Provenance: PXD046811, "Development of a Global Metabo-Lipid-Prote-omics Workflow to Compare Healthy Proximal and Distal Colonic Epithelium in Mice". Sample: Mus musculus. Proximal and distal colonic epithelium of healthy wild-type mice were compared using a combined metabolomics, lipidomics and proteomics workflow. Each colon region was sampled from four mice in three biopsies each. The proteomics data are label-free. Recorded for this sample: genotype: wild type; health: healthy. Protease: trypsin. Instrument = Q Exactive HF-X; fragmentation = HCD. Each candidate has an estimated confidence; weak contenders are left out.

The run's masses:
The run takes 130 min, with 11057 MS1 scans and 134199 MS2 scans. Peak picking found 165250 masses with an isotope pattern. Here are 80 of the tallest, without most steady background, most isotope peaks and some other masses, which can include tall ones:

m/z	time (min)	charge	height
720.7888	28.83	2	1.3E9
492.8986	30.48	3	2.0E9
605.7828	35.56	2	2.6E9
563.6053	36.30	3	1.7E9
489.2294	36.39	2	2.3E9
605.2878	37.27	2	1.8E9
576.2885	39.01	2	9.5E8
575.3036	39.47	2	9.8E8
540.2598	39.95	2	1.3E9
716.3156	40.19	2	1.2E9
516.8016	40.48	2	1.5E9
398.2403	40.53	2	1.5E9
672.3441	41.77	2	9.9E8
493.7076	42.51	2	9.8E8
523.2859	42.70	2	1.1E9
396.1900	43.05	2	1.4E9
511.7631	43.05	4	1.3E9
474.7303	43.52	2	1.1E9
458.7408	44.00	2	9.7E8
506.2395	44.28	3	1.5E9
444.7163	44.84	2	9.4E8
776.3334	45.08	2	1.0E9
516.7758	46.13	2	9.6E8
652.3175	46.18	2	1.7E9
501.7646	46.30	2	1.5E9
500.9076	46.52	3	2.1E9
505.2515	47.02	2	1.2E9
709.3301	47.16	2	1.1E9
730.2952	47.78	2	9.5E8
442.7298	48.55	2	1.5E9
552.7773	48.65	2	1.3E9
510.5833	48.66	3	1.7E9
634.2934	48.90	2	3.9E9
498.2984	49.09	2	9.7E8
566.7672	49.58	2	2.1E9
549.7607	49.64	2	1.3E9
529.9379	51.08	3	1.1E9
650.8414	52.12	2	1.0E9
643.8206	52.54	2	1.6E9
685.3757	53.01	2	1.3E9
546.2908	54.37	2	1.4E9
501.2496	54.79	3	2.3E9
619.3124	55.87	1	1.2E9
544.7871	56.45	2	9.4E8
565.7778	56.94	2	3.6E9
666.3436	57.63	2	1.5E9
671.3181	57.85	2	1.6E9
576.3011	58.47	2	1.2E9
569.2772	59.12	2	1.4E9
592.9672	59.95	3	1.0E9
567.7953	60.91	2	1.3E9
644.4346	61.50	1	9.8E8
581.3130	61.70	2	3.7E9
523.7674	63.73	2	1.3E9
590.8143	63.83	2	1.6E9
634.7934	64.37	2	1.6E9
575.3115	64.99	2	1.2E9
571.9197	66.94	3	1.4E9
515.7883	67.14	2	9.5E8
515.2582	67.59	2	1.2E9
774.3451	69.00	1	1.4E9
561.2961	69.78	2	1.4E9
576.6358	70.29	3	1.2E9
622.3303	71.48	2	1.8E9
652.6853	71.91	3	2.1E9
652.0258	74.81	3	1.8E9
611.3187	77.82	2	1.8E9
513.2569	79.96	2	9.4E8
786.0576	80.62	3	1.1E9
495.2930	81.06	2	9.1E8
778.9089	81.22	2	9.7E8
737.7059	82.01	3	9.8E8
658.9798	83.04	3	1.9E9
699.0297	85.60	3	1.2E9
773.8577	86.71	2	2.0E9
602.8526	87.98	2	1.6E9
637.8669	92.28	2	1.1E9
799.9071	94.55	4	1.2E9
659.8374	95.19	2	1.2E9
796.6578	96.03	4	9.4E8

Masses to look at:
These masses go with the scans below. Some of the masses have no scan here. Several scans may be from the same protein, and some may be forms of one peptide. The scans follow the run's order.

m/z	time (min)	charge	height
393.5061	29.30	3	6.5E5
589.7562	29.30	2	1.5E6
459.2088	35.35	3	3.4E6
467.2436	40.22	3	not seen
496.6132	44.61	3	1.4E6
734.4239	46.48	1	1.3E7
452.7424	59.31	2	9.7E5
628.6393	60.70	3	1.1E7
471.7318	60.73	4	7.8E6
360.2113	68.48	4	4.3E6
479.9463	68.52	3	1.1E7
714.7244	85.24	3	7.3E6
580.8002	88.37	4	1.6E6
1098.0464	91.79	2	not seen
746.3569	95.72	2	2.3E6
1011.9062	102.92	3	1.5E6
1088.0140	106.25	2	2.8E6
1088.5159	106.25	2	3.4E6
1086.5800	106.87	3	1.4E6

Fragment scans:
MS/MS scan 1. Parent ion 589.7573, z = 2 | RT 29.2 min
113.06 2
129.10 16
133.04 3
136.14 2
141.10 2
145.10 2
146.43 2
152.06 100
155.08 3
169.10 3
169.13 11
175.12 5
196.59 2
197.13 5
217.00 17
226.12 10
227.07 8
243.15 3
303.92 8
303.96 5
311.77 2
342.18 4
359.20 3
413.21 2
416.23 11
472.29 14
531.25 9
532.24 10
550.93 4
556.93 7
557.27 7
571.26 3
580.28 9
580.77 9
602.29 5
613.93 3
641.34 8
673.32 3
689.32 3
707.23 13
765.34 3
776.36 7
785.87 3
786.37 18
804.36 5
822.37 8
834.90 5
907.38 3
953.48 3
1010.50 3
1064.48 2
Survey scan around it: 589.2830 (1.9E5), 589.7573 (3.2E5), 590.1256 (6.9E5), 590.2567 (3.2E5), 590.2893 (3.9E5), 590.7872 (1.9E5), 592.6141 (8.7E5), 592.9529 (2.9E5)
Candidate: DRC[+57.0215]C[+57.0215]DIPSR - 90%
Protein: Collagen alpha-1(XII) chain (Col12a1, Q60847)
Peaks accounted for:
- y1, 175.12
- y3, 359.20
- y4, 472.29
- y7, 907.38
- y8(2+), 532.24
- b5, 707.23
- y3-NH3, 342.18
- imm. C(cam), 133.04

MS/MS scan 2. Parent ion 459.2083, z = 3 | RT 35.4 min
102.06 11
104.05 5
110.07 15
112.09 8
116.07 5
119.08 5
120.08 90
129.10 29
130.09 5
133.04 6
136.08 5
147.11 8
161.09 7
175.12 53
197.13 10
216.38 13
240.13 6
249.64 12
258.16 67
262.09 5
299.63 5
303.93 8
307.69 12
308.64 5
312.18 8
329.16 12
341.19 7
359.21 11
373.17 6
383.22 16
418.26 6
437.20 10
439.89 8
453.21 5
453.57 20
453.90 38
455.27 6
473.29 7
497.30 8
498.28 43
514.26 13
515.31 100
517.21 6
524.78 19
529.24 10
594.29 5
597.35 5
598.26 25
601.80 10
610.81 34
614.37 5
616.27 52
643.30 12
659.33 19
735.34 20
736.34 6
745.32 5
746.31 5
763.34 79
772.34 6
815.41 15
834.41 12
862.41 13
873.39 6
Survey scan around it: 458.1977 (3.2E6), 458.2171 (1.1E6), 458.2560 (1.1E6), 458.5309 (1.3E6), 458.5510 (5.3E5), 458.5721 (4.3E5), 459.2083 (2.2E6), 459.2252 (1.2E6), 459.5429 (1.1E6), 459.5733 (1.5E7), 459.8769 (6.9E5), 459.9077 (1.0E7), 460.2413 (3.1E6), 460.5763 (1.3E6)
Candidate: QLTC[+57.0215]TEEMAHR - 90%
Protein: Na(+)/H(+) exchange regulatory cofactor NHE-RF2 (Nherf2, Q9JHL1)
Peaks accounted for:
- y1, 175.12
- y2, 312.18
- y3, 383.22
- y4, 514.26
- y5, 643.30
- y6, 772.34
- y7, 873.39
- y7(2+), 437.20
- y8(2+), 517.21
- prec-H2O(3+), 453.21
- imm. E, 102.06
- imm. M, 104.05
- imm. H, 110.07
- imm. R-NH3, 112.09
- imm. C(cam), 133.04

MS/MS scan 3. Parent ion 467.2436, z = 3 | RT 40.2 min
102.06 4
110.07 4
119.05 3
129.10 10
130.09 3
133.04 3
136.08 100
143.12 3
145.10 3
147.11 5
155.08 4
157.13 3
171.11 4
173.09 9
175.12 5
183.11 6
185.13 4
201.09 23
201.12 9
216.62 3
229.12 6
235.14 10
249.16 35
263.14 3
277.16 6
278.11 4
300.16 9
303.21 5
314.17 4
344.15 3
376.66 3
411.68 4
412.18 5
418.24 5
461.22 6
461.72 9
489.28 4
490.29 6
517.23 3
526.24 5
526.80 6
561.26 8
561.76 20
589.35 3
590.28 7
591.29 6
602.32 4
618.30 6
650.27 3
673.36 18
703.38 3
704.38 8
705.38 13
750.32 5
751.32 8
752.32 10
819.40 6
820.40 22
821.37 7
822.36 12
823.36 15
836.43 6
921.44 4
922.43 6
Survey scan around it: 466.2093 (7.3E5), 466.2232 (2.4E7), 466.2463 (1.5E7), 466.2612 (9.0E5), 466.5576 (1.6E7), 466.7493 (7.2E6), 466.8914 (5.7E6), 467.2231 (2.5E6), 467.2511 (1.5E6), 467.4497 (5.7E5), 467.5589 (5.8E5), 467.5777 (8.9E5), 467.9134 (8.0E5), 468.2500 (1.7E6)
Candidate: LTDM[+15.9949]STSAVFALK - 60%
Protein: Inactive serine/threonine-protein kinase PLK5 (Plk5, Q4FZD7), if the peptide is right
Peaks accounted for:
- y1, 147.11
- b7, 752.32
- b8, 823.36
- b9, 922.43
- y1-H2O, 129.10
- y1-NH3, 130.09

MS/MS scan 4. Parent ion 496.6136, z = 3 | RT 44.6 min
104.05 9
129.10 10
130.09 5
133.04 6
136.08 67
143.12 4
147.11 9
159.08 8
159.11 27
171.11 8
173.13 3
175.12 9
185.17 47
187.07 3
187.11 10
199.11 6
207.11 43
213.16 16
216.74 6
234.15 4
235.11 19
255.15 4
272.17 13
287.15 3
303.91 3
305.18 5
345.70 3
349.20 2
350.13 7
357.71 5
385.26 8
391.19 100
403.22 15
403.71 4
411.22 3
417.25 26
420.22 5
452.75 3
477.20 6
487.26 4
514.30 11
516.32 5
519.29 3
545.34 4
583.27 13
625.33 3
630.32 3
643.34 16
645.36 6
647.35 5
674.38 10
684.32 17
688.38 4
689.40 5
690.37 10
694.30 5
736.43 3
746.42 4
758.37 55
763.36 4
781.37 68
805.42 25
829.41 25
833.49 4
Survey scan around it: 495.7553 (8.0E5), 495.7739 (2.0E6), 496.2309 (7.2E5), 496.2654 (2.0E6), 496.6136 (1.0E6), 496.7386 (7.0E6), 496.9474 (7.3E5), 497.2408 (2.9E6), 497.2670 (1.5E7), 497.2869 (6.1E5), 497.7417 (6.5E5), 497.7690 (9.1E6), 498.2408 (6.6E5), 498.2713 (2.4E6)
Candidate: KKEEQVVQVWSK - 90%
Protein: Protein PRRC2C (Prrc2c, Q3TLH4)
Peaks accounted for:
- y1, 147.11
- y2, 234.15
- y3, 420.22
- y4, 519.29
- y5, 647.35
- y6, 746.42
- b2(2+), 129.10
- b5, 643.34
- y1-NH3, 130.09
- y5-NH3, 630.32
- b5-H2O, 625.33
Likely interfering peptide: YADEEIPR (2+, m/z 496.74): y1 175.12, b2 235.11, y2 272.17, b3 350.13, y3 385.26, y4 514.30, y6 758.37, y7 829.41

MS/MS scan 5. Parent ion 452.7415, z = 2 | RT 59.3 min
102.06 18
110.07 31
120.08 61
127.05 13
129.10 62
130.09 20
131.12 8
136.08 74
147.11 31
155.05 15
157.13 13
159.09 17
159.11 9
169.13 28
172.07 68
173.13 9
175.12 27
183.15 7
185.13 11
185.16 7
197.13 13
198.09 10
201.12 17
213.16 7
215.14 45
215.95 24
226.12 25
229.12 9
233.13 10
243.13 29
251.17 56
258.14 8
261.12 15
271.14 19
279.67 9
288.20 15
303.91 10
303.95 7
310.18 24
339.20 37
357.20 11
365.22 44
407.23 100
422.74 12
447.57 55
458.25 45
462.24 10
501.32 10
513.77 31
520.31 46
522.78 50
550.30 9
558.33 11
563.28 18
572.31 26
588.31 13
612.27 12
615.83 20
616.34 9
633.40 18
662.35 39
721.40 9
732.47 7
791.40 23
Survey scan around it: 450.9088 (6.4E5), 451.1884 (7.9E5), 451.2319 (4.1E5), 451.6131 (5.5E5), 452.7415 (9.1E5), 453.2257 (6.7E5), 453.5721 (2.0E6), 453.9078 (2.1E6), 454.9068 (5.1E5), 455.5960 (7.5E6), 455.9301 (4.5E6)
Candidate: LEVTWEK - 99%
Protein: Probable leucine--tRNA ligase, mitochondrial (Lars2, Q8VDC0)
Peaks accounted for:
- y1, 147.11
- y3, 462.24
- y4, 563.28
- y5, 662.35
- y6, 791.40
- b2, 243.13
- y1-H2O, 129.10
- y1-NH3, 130.09
- y2-H2O, 258.14
- a2, 215.14
- imm. E, 102.06
- imm. W, 159.09
Likely interfering peptide: GNVIIPYK (2+, m/z 452.27): b2 172.07, b3 271.14, y2 310.18, y3 407.23, y4 520.31, y5 633.40, y6 732.47

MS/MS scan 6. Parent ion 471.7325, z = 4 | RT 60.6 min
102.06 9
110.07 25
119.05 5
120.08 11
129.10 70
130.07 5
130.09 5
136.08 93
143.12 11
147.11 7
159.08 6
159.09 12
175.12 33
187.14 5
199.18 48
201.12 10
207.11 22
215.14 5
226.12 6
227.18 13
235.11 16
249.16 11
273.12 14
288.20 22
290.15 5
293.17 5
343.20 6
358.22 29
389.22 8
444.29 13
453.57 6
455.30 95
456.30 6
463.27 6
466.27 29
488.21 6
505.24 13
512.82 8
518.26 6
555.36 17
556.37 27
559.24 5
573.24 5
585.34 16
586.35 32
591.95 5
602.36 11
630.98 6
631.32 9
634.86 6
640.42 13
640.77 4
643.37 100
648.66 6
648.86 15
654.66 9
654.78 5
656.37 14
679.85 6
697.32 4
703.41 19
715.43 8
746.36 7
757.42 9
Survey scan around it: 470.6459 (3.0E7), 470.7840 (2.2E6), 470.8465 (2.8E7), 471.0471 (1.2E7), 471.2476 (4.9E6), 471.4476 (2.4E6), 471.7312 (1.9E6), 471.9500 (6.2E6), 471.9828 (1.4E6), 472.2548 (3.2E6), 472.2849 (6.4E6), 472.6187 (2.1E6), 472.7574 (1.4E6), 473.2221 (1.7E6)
Candidate: YKTPDEEFKEVEVDR - 90%
Protein: Collagen alpha-1(XII) chain (Col12a1, Q60847)
Peaks accounted for:
- y1, 175.12
- y2, 290.15
- y3, 389.22
- y4, 518.26
- y6, 746.36
- y2-NH3, 273.12
- imm. E, 102.06
- imm. F, 120.08
- imm. Y, 136.08

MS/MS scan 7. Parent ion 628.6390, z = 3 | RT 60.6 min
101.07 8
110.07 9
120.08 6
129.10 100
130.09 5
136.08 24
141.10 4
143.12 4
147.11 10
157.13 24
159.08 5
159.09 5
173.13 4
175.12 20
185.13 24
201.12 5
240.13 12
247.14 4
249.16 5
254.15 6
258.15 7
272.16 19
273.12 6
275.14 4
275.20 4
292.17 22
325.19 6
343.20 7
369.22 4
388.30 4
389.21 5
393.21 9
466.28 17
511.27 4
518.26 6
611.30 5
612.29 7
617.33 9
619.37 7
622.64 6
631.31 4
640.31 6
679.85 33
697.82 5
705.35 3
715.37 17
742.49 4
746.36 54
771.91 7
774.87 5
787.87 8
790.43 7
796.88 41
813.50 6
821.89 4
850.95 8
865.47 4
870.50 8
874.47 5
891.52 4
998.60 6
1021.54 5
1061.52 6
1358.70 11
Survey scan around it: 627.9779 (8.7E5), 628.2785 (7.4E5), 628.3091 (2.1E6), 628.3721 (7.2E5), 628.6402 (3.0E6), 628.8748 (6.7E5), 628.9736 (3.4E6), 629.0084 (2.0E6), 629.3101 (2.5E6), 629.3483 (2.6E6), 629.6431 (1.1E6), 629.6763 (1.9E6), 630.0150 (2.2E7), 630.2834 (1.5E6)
Same neutral mass as scan 6, at another charge and at about the same time. The peaks in common include that scan's y1, y3 and y4.
Candidate: YKTPDEEFKEVEVDR - 99%
Protein: Collagen alpha-1(XII) chain (Col12a1, Q60847)
Peaks accounted for:
- y1, 175.12
- y3, 389.21
- y4, 518.26
- y5, 617.33
- y7, 874.47
- y8, 1021.54
- y8(2+), 511.27
- y10(2+), 640.31
- y11(2+), 697.82
- y13(2+), 796.88
- b2, 292.17
- b3, 393.21
- y2-NH3, 273.12
- y10-H2O(2+), 631.31
- y13-H2O(2+), 787.87
- b2-NH3, 275.14
- prec-H2O(3+), 622.64
- imm. F, 120.08
- imm. Y, 136.08

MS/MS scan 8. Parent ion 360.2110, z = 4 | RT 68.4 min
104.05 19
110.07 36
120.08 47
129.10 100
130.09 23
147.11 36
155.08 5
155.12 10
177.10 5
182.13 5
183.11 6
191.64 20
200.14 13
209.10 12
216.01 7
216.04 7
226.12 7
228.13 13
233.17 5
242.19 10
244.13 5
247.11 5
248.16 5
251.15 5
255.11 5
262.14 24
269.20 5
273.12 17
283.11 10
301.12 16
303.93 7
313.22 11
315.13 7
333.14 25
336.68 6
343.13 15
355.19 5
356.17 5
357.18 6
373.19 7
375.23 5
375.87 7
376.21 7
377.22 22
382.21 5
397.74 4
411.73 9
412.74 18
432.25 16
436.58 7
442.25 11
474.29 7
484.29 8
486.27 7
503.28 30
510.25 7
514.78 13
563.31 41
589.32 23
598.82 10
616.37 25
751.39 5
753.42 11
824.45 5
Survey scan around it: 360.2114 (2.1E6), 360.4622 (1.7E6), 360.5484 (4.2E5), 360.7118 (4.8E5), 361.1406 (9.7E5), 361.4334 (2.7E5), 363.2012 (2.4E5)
Candidate: IKAPGFAHLAGLDK - 99%
Protein: NADH dehydrogenase [ubiquinone] iron-sulfur protein 2, mitochondrial (Ndufs2, Q91WD5)
Peaks accounted for:
- y1, 147.11
- y2, 262.14
- y3, 375.23
- y4, 432.25
- y5, 503.28
- y6, 616.37
- y7, 753.42
- y7(2+), 377.22
- y8(2+), 412.74
- y9(2+), 486.27
- y10(2+), 514.78
- y11(2+), 563.31
- y11(3+), 375.87
- y12(2+), 598.82
- y13(3+), 442.25
- b2, 242.19
- b3, 313.22
- b8(2+), 411.73
- y1-H2O, 129.10
- y1-NH3, 130.09
- y2-H2O, 244.13
- internal PG, 155.08
- internal KA, 200.14
- internal AH, 209.10
- internal APG, 226.12
- internal HL, 251.15
- internal FAH, 356.17
- internal AGLD, 357.18
- internal APGF, 373.19
- internal PGFAH, 510.25
- imm. H, 110.07
- imm. F, 120.08
- y11(3+)+i, 376.21

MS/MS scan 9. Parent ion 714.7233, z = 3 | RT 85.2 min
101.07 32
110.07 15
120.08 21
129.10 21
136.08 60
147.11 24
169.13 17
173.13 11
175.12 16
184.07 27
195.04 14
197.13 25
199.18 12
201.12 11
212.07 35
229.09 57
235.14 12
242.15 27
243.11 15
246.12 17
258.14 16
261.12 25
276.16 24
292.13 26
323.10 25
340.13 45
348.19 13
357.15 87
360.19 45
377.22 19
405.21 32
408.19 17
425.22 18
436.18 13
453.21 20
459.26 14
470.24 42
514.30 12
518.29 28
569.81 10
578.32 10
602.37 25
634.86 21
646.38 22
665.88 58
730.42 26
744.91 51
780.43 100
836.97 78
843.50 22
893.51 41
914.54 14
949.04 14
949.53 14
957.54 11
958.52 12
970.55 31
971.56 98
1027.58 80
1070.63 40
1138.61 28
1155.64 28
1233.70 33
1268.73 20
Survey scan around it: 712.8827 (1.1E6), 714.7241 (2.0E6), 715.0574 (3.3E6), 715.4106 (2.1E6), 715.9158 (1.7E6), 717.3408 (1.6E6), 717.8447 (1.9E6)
Candidate: NNQLIAGYLQGPNIKLEEK - 99%
Protein: Interleukin-1 receptor antagonist protein (Il1rn, P25085)
Peaks accounted for:
- y1, 147.11
- y2, 276.16
- y4, 518.29
- y5, 646.38
- y8, 970.55
- y9, 1027.58
- y9(2+), 514.30
- y10, 1155.64
- y10(2+), 578.32
- y11, 1268.73
- y11(2+), 634.86
- y13(2+), 744.91
- y14(2+), 780.43
- y15(2+), 836.97
- y16(2+), 893.51
- y17(2+), 957.54
- b2, 229.09
- b3, 357.15
- b4, 470.24
- y1-H2O, 129.10
- y2-H2O, 258.14
- y10-NH3, 1138.61
- y10-NH3(2+), 569.81
- b2-NH3, 212.07
- b3-NH3, 340.13
- b4-NH3, 453.21
- internal QL, 242.15
- internal NQ, 243.11
- internal AGY, 292.13
- internal YLQ, 405.21
- imm. Q, 101.07
- imm. Y, 136.08
Likely interfering peptide: VPYVGALQGGLTVR (2+, m/z 715.41): y1 175.12, b2 197.13, b3 360.19, b4 459.26, y6 602.37, y7 730.42, y8 843.50, y9 914.54, y10 971.56, y11 1070.63, y12 1233.70

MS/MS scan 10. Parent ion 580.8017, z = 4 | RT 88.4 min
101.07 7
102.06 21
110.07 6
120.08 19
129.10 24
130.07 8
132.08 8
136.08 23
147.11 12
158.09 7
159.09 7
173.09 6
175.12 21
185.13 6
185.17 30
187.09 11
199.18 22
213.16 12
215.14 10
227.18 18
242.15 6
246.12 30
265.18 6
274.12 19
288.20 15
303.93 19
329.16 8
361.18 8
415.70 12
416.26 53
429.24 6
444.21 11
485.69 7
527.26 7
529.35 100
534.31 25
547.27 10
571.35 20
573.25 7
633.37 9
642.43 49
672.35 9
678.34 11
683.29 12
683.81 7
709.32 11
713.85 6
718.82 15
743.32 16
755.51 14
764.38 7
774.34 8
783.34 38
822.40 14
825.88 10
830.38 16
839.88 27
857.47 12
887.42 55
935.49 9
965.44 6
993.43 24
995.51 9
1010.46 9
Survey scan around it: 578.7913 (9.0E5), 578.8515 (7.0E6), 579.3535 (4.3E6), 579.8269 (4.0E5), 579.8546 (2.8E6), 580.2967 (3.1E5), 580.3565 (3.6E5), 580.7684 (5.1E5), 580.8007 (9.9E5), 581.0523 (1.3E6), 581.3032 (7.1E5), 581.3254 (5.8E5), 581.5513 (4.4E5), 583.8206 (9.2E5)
Candidate: GRDPTSESYKEDAELLLQIR - 99%
Protein: SUMO-activating enzyme subunit 1 (Sae1, Q9R1T2)
Peaks accounted for:
- y1, 175.12
- y2, 288.20
- y3, 416.26
- y4, 529.35
- y4(2+), 265.18
- y5, 642.43
- y6, 755.51
- b3, 329.16
- b5, 527.26
- b7, 743.32
- b9, 993.43
- b12(2+), 683.29
- b13(2+), 718.82
- b14(2+), 783.34
- b15(2+), 839.88
- b18(3+), 678.34
- y1-NH3, 158.09
- b14-H2O(2+), 774.34
- b16-H2O(2+), 887.42
- a9, 965.44
- internal LL-CO, 199.18
- internal LL, 227.18
- internal LQ, 242.15
- internal KEDA, 444.21
- imm. Q, 101.07
- imm. E, 102.06
- imm. Y, 136.08

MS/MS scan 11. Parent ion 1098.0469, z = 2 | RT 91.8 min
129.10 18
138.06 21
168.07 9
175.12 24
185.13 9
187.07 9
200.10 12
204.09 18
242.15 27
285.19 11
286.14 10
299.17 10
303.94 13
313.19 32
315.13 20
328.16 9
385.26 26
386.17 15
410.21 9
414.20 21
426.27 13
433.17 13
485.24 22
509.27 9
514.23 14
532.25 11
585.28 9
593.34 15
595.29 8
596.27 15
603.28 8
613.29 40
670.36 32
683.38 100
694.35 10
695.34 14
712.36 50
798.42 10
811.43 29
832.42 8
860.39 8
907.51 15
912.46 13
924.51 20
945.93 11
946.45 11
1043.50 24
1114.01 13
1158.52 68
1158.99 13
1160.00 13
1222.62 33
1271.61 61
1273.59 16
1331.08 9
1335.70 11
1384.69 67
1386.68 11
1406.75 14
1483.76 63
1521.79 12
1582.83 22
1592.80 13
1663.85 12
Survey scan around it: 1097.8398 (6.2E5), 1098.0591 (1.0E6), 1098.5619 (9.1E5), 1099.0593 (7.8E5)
Candidate: MATEVAADALGEEWKGYVVR - 99%
Protein: Small ribosomal subunit protein eS6 (Rps6, P62754)
Peaks accounted for:
- y1, 175.12
- y5, 593.34
- y7, 907.51
- y10, 1222.62
- y11, 1335.70
- y12, 1406.75
- y13, 1521.79
- y14, 1592.80
- y15, 1663.85
- y15(2+), 832.42
- b4, 433.17
- b5, 532.25
- b6, 603.28
- b9, 860.39
- b5-H2O, 514.23

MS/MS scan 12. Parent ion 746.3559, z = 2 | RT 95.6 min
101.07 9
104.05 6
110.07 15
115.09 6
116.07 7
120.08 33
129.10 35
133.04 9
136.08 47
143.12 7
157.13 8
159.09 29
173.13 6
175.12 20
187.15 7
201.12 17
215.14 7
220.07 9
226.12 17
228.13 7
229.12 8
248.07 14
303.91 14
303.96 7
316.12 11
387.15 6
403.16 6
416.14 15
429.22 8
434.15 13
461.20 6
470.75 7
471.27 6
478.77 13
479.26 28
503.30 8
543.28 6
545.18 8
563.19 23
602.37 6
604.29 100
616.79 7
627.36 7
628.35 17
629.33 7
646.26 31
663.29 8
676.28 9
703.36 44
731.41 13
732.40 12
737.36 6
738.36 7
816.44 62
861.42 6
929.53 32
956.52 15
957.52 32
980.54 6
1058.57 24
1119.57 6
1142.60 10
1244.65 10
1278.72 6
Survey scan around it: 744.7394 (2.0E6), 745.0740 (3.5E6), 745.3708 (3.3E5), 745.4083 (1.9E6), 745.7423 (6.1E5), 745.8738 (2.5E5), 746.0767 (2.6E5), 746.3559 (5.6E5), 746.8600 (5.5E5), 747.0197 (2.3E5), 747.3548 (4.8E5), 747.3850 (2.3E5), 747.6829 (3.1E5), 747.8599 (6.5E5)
Candidate: C[+57.0215]SWEILVPSMNR - 99%
Protein: Scavenger receptor cysteine-rich domain-containing protein DMBT1 (Dmbt1, Q60997)
Peaks accounted for:
- y1, 175.12
- y5, 604.29
- y6, 703.36
- y7, 816.44
- y8, 929.53
- y9, 1058.57
- y10, 1244.65
- b2, 248.07
- b3, 434.15
- b4, 563.19
- b5, 676.28
- b3-H2O, 416.14
- b4-H2O, 545.18
- a1, 133.04
- a2, 220.07
- prec-H2O(2+), 737.36
- internal SWE, 403.16
- internal WEI, 429.22
- imm. M, 104.05
- imm. W, 159.09

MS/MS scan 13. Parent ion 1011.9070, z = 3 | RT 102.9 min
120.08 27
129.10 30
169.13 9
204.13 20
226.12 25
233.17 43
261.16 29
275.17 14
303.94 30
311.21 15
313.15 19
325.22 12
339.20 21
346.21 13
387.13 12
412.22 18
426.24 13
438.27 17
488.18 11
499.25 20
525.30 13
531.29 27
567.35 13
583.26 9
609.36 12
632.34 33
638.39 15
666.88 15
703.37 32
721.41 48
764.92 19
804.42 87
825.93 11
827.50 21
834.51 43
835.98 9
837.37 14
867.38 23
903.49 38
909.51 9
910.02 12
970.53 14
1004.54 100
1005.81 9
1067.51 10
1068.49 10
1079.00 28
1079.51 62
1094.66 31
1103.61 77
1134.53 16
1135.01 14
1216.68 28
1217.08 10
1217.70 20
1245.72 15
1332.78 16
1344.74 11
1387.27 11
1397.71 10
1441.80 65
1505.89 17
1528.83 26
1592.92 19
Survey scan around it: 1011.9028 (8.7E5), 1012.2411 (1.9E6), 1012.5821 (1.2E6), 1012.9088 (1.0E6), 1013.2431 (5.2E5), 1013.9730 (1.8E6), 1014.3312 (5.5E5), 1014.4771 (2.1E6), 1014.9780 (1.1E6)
Candidate: LFPVKLEGPLPASGVSPGAIVTVTATGQAAGK - 99%
Protein: Iron-sulfur cluster assembly factor IBA57, mitochondrial (Iba57, Q8CAK1)
Peaks accounted for:
- y2, 204.13
- y3, 275.17
- y4, 346.21
- y6, 531.29
- y7, 632.34
- y8, 703.37
- y9, 804.42
- y10, 903.49
- y11, 1004.54
- y12, 1103.61
- y13, 1216.68
- y15, 1344.74
- y16, 1441.80
- y16(2+), 721.41
- y17, 1528.83
- y17(2+), 764.92
- y22(2+), 970.53
- y30(2+), 1387.27
- b2, 261.16
- b7, 827.50
- b10, 1094.66
- b16, 1592.92
- b19(2+), 909.51
- y1-H2O, 129.10
- b12-NH3, 1245.72
- b13-NH3(2+), 666.88
- a2, 233.17
- internal PGA, 226.12
- internal PASG, 313.15
- internal PVK, 325.22
- internal PGAI, 339.20
- internal PASGV, 412.22
- internal PGAIV, 438.27
- internal PASGVS, 499.25
- internal PVKLE, 567.35
- imm. F, 120.08
- b19(2+)+i, 910.02

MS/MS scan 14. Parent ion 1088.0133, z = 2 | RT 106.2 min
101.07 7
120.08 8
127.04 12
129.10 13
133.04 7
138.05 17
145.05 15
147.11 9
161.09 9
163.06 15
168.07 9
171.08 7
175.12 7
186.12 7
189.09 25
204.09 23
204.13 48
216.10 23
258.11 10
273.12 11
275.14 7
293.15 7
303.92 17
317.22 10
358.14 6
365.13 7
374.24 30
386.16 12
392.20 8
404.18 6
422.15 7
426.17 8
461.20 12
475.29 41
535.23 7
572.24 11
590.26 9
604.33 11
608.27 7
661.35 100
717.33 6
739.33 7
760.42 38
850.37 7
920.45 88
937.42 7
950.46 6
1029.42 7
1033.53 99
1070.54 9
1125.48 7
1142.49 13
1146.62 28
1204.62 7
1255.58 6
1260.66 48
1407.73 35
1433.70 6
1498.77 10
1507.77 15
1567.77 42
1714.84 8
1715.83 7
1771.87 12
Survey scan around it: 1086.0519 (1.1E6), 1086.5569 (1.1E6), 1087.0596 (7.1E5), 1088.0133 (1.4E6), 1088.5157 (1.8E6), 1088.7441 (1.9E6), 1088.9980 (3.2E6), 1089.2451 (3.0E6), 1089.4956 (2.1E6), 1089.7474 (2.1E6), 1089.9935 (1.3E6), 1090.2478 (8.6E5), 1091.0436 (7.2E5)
Candidate: STSQGFC[+57.0215]FNILC[+57.0215]VGETGIGK - 99%
Protein: Septin-11 (Septin11, Q8C1B7)
Peaks accounted for:
- y1, 147.11
- y2, 204.13
- y3, 317.22
- y4, 374.24
- y5, 475.29
- y6, 604.33
- y7, 661.35
- y8, 760.42
- y9, 920.45
- y10, 1033.53
- y11, 1146.62
- y12, 1260.66
- y13, 1407.73
- y14, 1567.77
- y15, 1714.84
- y16, 1771.87
- y17(2+), 950.46
- b2, 189.09
- b4, 404.18
- b5, 461.20
- b6, 608.27
- b9, 1029.42
- b10, 1142.49
- b11, 1255.58
- y1-H2O, 129.10
- y2-H2O, 186.12
- b2-H2O, 171.08
- b3-H2O, 258.11
- b4-H2O, 386.16
- b6-H2O, 590.26
- b10-NH3, 1125.48
- a2, 161.09
- internal SQ, 216.10
- internal SQG, 273.12
- internal GFC[+57.0215], 365.13
- internal C[+57.0215]FN, 422.15
- internal C[+57.0215]FNI, 535.23
- imm. Q, 101.07
- imm. F, 120.08
- imm. C(cam), 133.04

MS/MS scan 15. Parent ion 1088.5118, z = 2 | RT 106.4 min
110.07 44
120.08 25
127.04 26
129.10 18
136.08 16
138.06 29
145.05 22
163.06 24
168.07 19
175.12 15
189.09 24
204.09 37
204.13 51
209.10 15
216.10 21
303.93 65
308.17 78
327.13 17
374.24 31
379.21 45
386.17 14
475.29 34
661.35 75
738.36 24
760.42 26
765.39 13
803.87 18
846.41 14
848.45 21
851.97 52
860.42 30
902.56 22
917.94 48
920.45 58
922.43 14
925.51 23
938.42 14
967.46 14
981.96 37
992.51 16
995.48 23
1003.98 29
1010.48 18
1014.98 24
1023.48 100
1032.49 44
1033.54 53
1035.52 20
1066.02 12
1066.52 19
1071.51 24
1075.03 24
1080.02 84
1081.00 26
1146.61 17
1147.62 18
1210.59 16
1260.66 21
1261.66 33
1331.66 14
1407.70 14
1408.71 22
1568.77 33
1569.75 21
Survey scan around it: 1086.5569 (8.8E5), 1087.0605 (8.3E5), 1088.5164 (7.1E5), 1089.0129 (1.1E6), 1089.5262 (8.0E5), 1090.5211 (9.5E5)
Against scan 14, this peptide measures about 1.00 Da heavier. Recurring here: scan 14's y2, y4, y5, y7, y8, y9, y10 and y11. Moved by the same mass: scan 14's y12 to 1261.66, y13 to 1408.71.
Candidate: STSQGFC[+57.0215]FN[+0.9840]ILC[+57.0215]VGETGIGK - 90%
Protein: Septin-11 (Septin11, Q8C1B7)
Peaks accounted for:
- y2, 204.13
- y4, 374.24
- y5, 475.29
- y7, 661.35
- y8, 760.42
- y9, 920.45
- y10, 1033.54
- y11, 1146.61
- y12, 1261.66
- y13, 1408.71
- b2, 189.09
- y1-H2O, 129.10
- b4-H2O, 386.17
- imm. F, 120.08
- y11+i, 1147.62

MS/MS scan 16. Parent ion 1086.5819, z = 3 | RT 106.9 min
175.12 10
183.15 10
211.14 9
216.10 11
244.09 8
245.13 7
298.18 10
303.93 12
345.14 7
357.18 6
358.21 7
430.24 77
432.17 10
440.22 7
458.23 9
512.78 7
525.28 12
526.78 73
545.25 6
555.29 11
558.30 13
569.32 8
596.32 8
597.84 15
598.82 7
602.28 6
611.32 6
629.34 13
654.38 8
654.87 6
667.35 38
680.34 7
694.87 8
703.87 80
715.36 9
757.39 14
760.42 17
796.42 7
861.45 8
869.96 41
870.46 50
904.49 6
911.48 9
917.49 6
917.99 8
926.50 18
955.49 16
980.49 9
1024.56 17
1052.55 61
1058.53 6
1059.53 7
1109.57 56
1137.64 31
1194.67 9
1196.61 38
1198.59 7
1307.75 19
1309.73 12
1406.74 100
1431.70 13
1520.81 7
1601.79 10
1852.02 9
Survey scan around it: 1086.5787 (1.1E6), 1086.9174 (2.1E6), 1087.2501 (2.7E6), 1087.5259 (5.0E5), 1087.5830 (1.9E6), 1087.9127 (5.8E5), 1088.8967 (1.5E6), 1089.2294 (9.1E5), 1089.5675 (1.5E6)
Candidate: VRGPDAAPFLLGLSTNELPLSGPPTGAAQPSAR - 99%
Protein: Iron-sulfur cluster assembly factor IBA57, mitochondrial (Iba57, Q8CAK1)
Peaks accounted for:
- y1, 175.12
- y4, 430.24
- y5, 558.30
- y6, 629.34
- y8, 757.39
- y10, 955.49
- y11, 1052.55
- y11(2+), 526.78
- y12, 1109.57
- y12(2+), 555.29
- y13, 1196.61
- y15, 1406.74
- y15(2+), 703.87
- y16(2+), 760.42
- b5, 525.28
- b6, 596.32
- b7, 667.35
- b9, 911.48
- b10, 1024.56
- b10(2+), 512.78
- b11, 1137.64
- b11(2+), 569.32
- b12, 1194.67
- b12(2+), 597.84
- b13, 1307.75
- b13(2+), 654.38
- b17(2+), 869.96
- b18(2+), 926.50
- y6-H2O, 611.32
- y15-H2O(2+), 694.87
- b17-NH3(2+), 861.45
- b18-NH3(2+), 917.99
- internal LP-CO, 183.15
- internal LP, 211.14
- internal TN, 216.10
- internal NE, 244.09
- internal PF, 245.13
- internal PLS, 298.18
- internal TNE, 345.14
- internal NEL, 357.18
- internal PFL, 358.21
- internal STNE, 432.17
- internal TNEL, 458.23
- b17(2+)+i, 870.46

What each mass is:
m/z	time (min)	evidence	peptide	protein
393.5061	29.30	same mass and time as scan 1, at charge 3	DRC[+57.0215]C[+57.0215]DIPSR	Col12a1
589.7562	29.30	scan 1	DRC[+57.0215]C[+57.0215]DIPSR	Col12a1
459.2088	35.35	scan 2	QLTC[+57.0215]TEEMAHR	Nherf2
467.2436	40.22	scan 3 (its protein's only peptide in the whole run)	LTDM[+15.9949]STSAVFALK (uncertain)	Plk5, if the peptide is right (rests on one peptide)
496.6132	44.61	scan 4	KKEEQVVQVWSK	Prrc2c
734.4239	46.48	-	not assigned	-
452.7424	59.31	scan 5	LEVTWEK	Lars2
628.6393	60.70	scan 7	YKTPDEEFKEVEVDR	Col12a1
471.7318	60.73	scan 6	YKTPDEEFKEVEVDR	Col12a1
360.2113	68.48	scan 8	IKAPGFAHLAGLDK	Ndufs2
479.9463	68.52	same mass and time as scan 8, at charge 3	IKAPGFAHLAGLDK	Ndufs2
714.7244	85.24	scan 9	NNQLIAGYLQGPNIKLEEK	Il1rn
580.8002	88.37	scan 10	GRDPTSESYKEDAELLLQIR	Sae1
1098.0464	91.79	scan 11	MATEVAADALGEEWKGYVVR	Rps6
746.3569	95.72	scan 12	C[+57.0215]SWEILVPSMNR	Dmbt1
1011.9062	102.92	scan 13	LFPVKLEGPLPASGVSPGAIVTVTATGQAAGK	Iba57
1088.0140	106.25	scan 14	STSQGFC[+57.0215]FNILC[+57.0215]VGETGIGK	Septin11
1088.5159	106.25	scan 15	STSQGFC[+57.0215]FN[+0.9840]ILC[+57.0215]VGETGIGK	Septin11
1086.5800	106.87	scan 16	VRGPDAAPFLLGLSTNELPLSGPPTGAAQPSAR	Iba57

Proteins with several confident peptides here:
- Scans 1, 6 and 7: 2 peptides of Collagen alpha-1(XII) chain (Col12a1, Q60847). These scans cover residues 1600-1614 and 2720-2728 of its 3120 residues.
- Scans 13 and 16: 2 peptides of Iron-sulfur cluster assembly factor IBA57, mitochondrial (Iba57, Q8CAK1). These scans cover residues 61-93 and 280-311 of its 358 residues.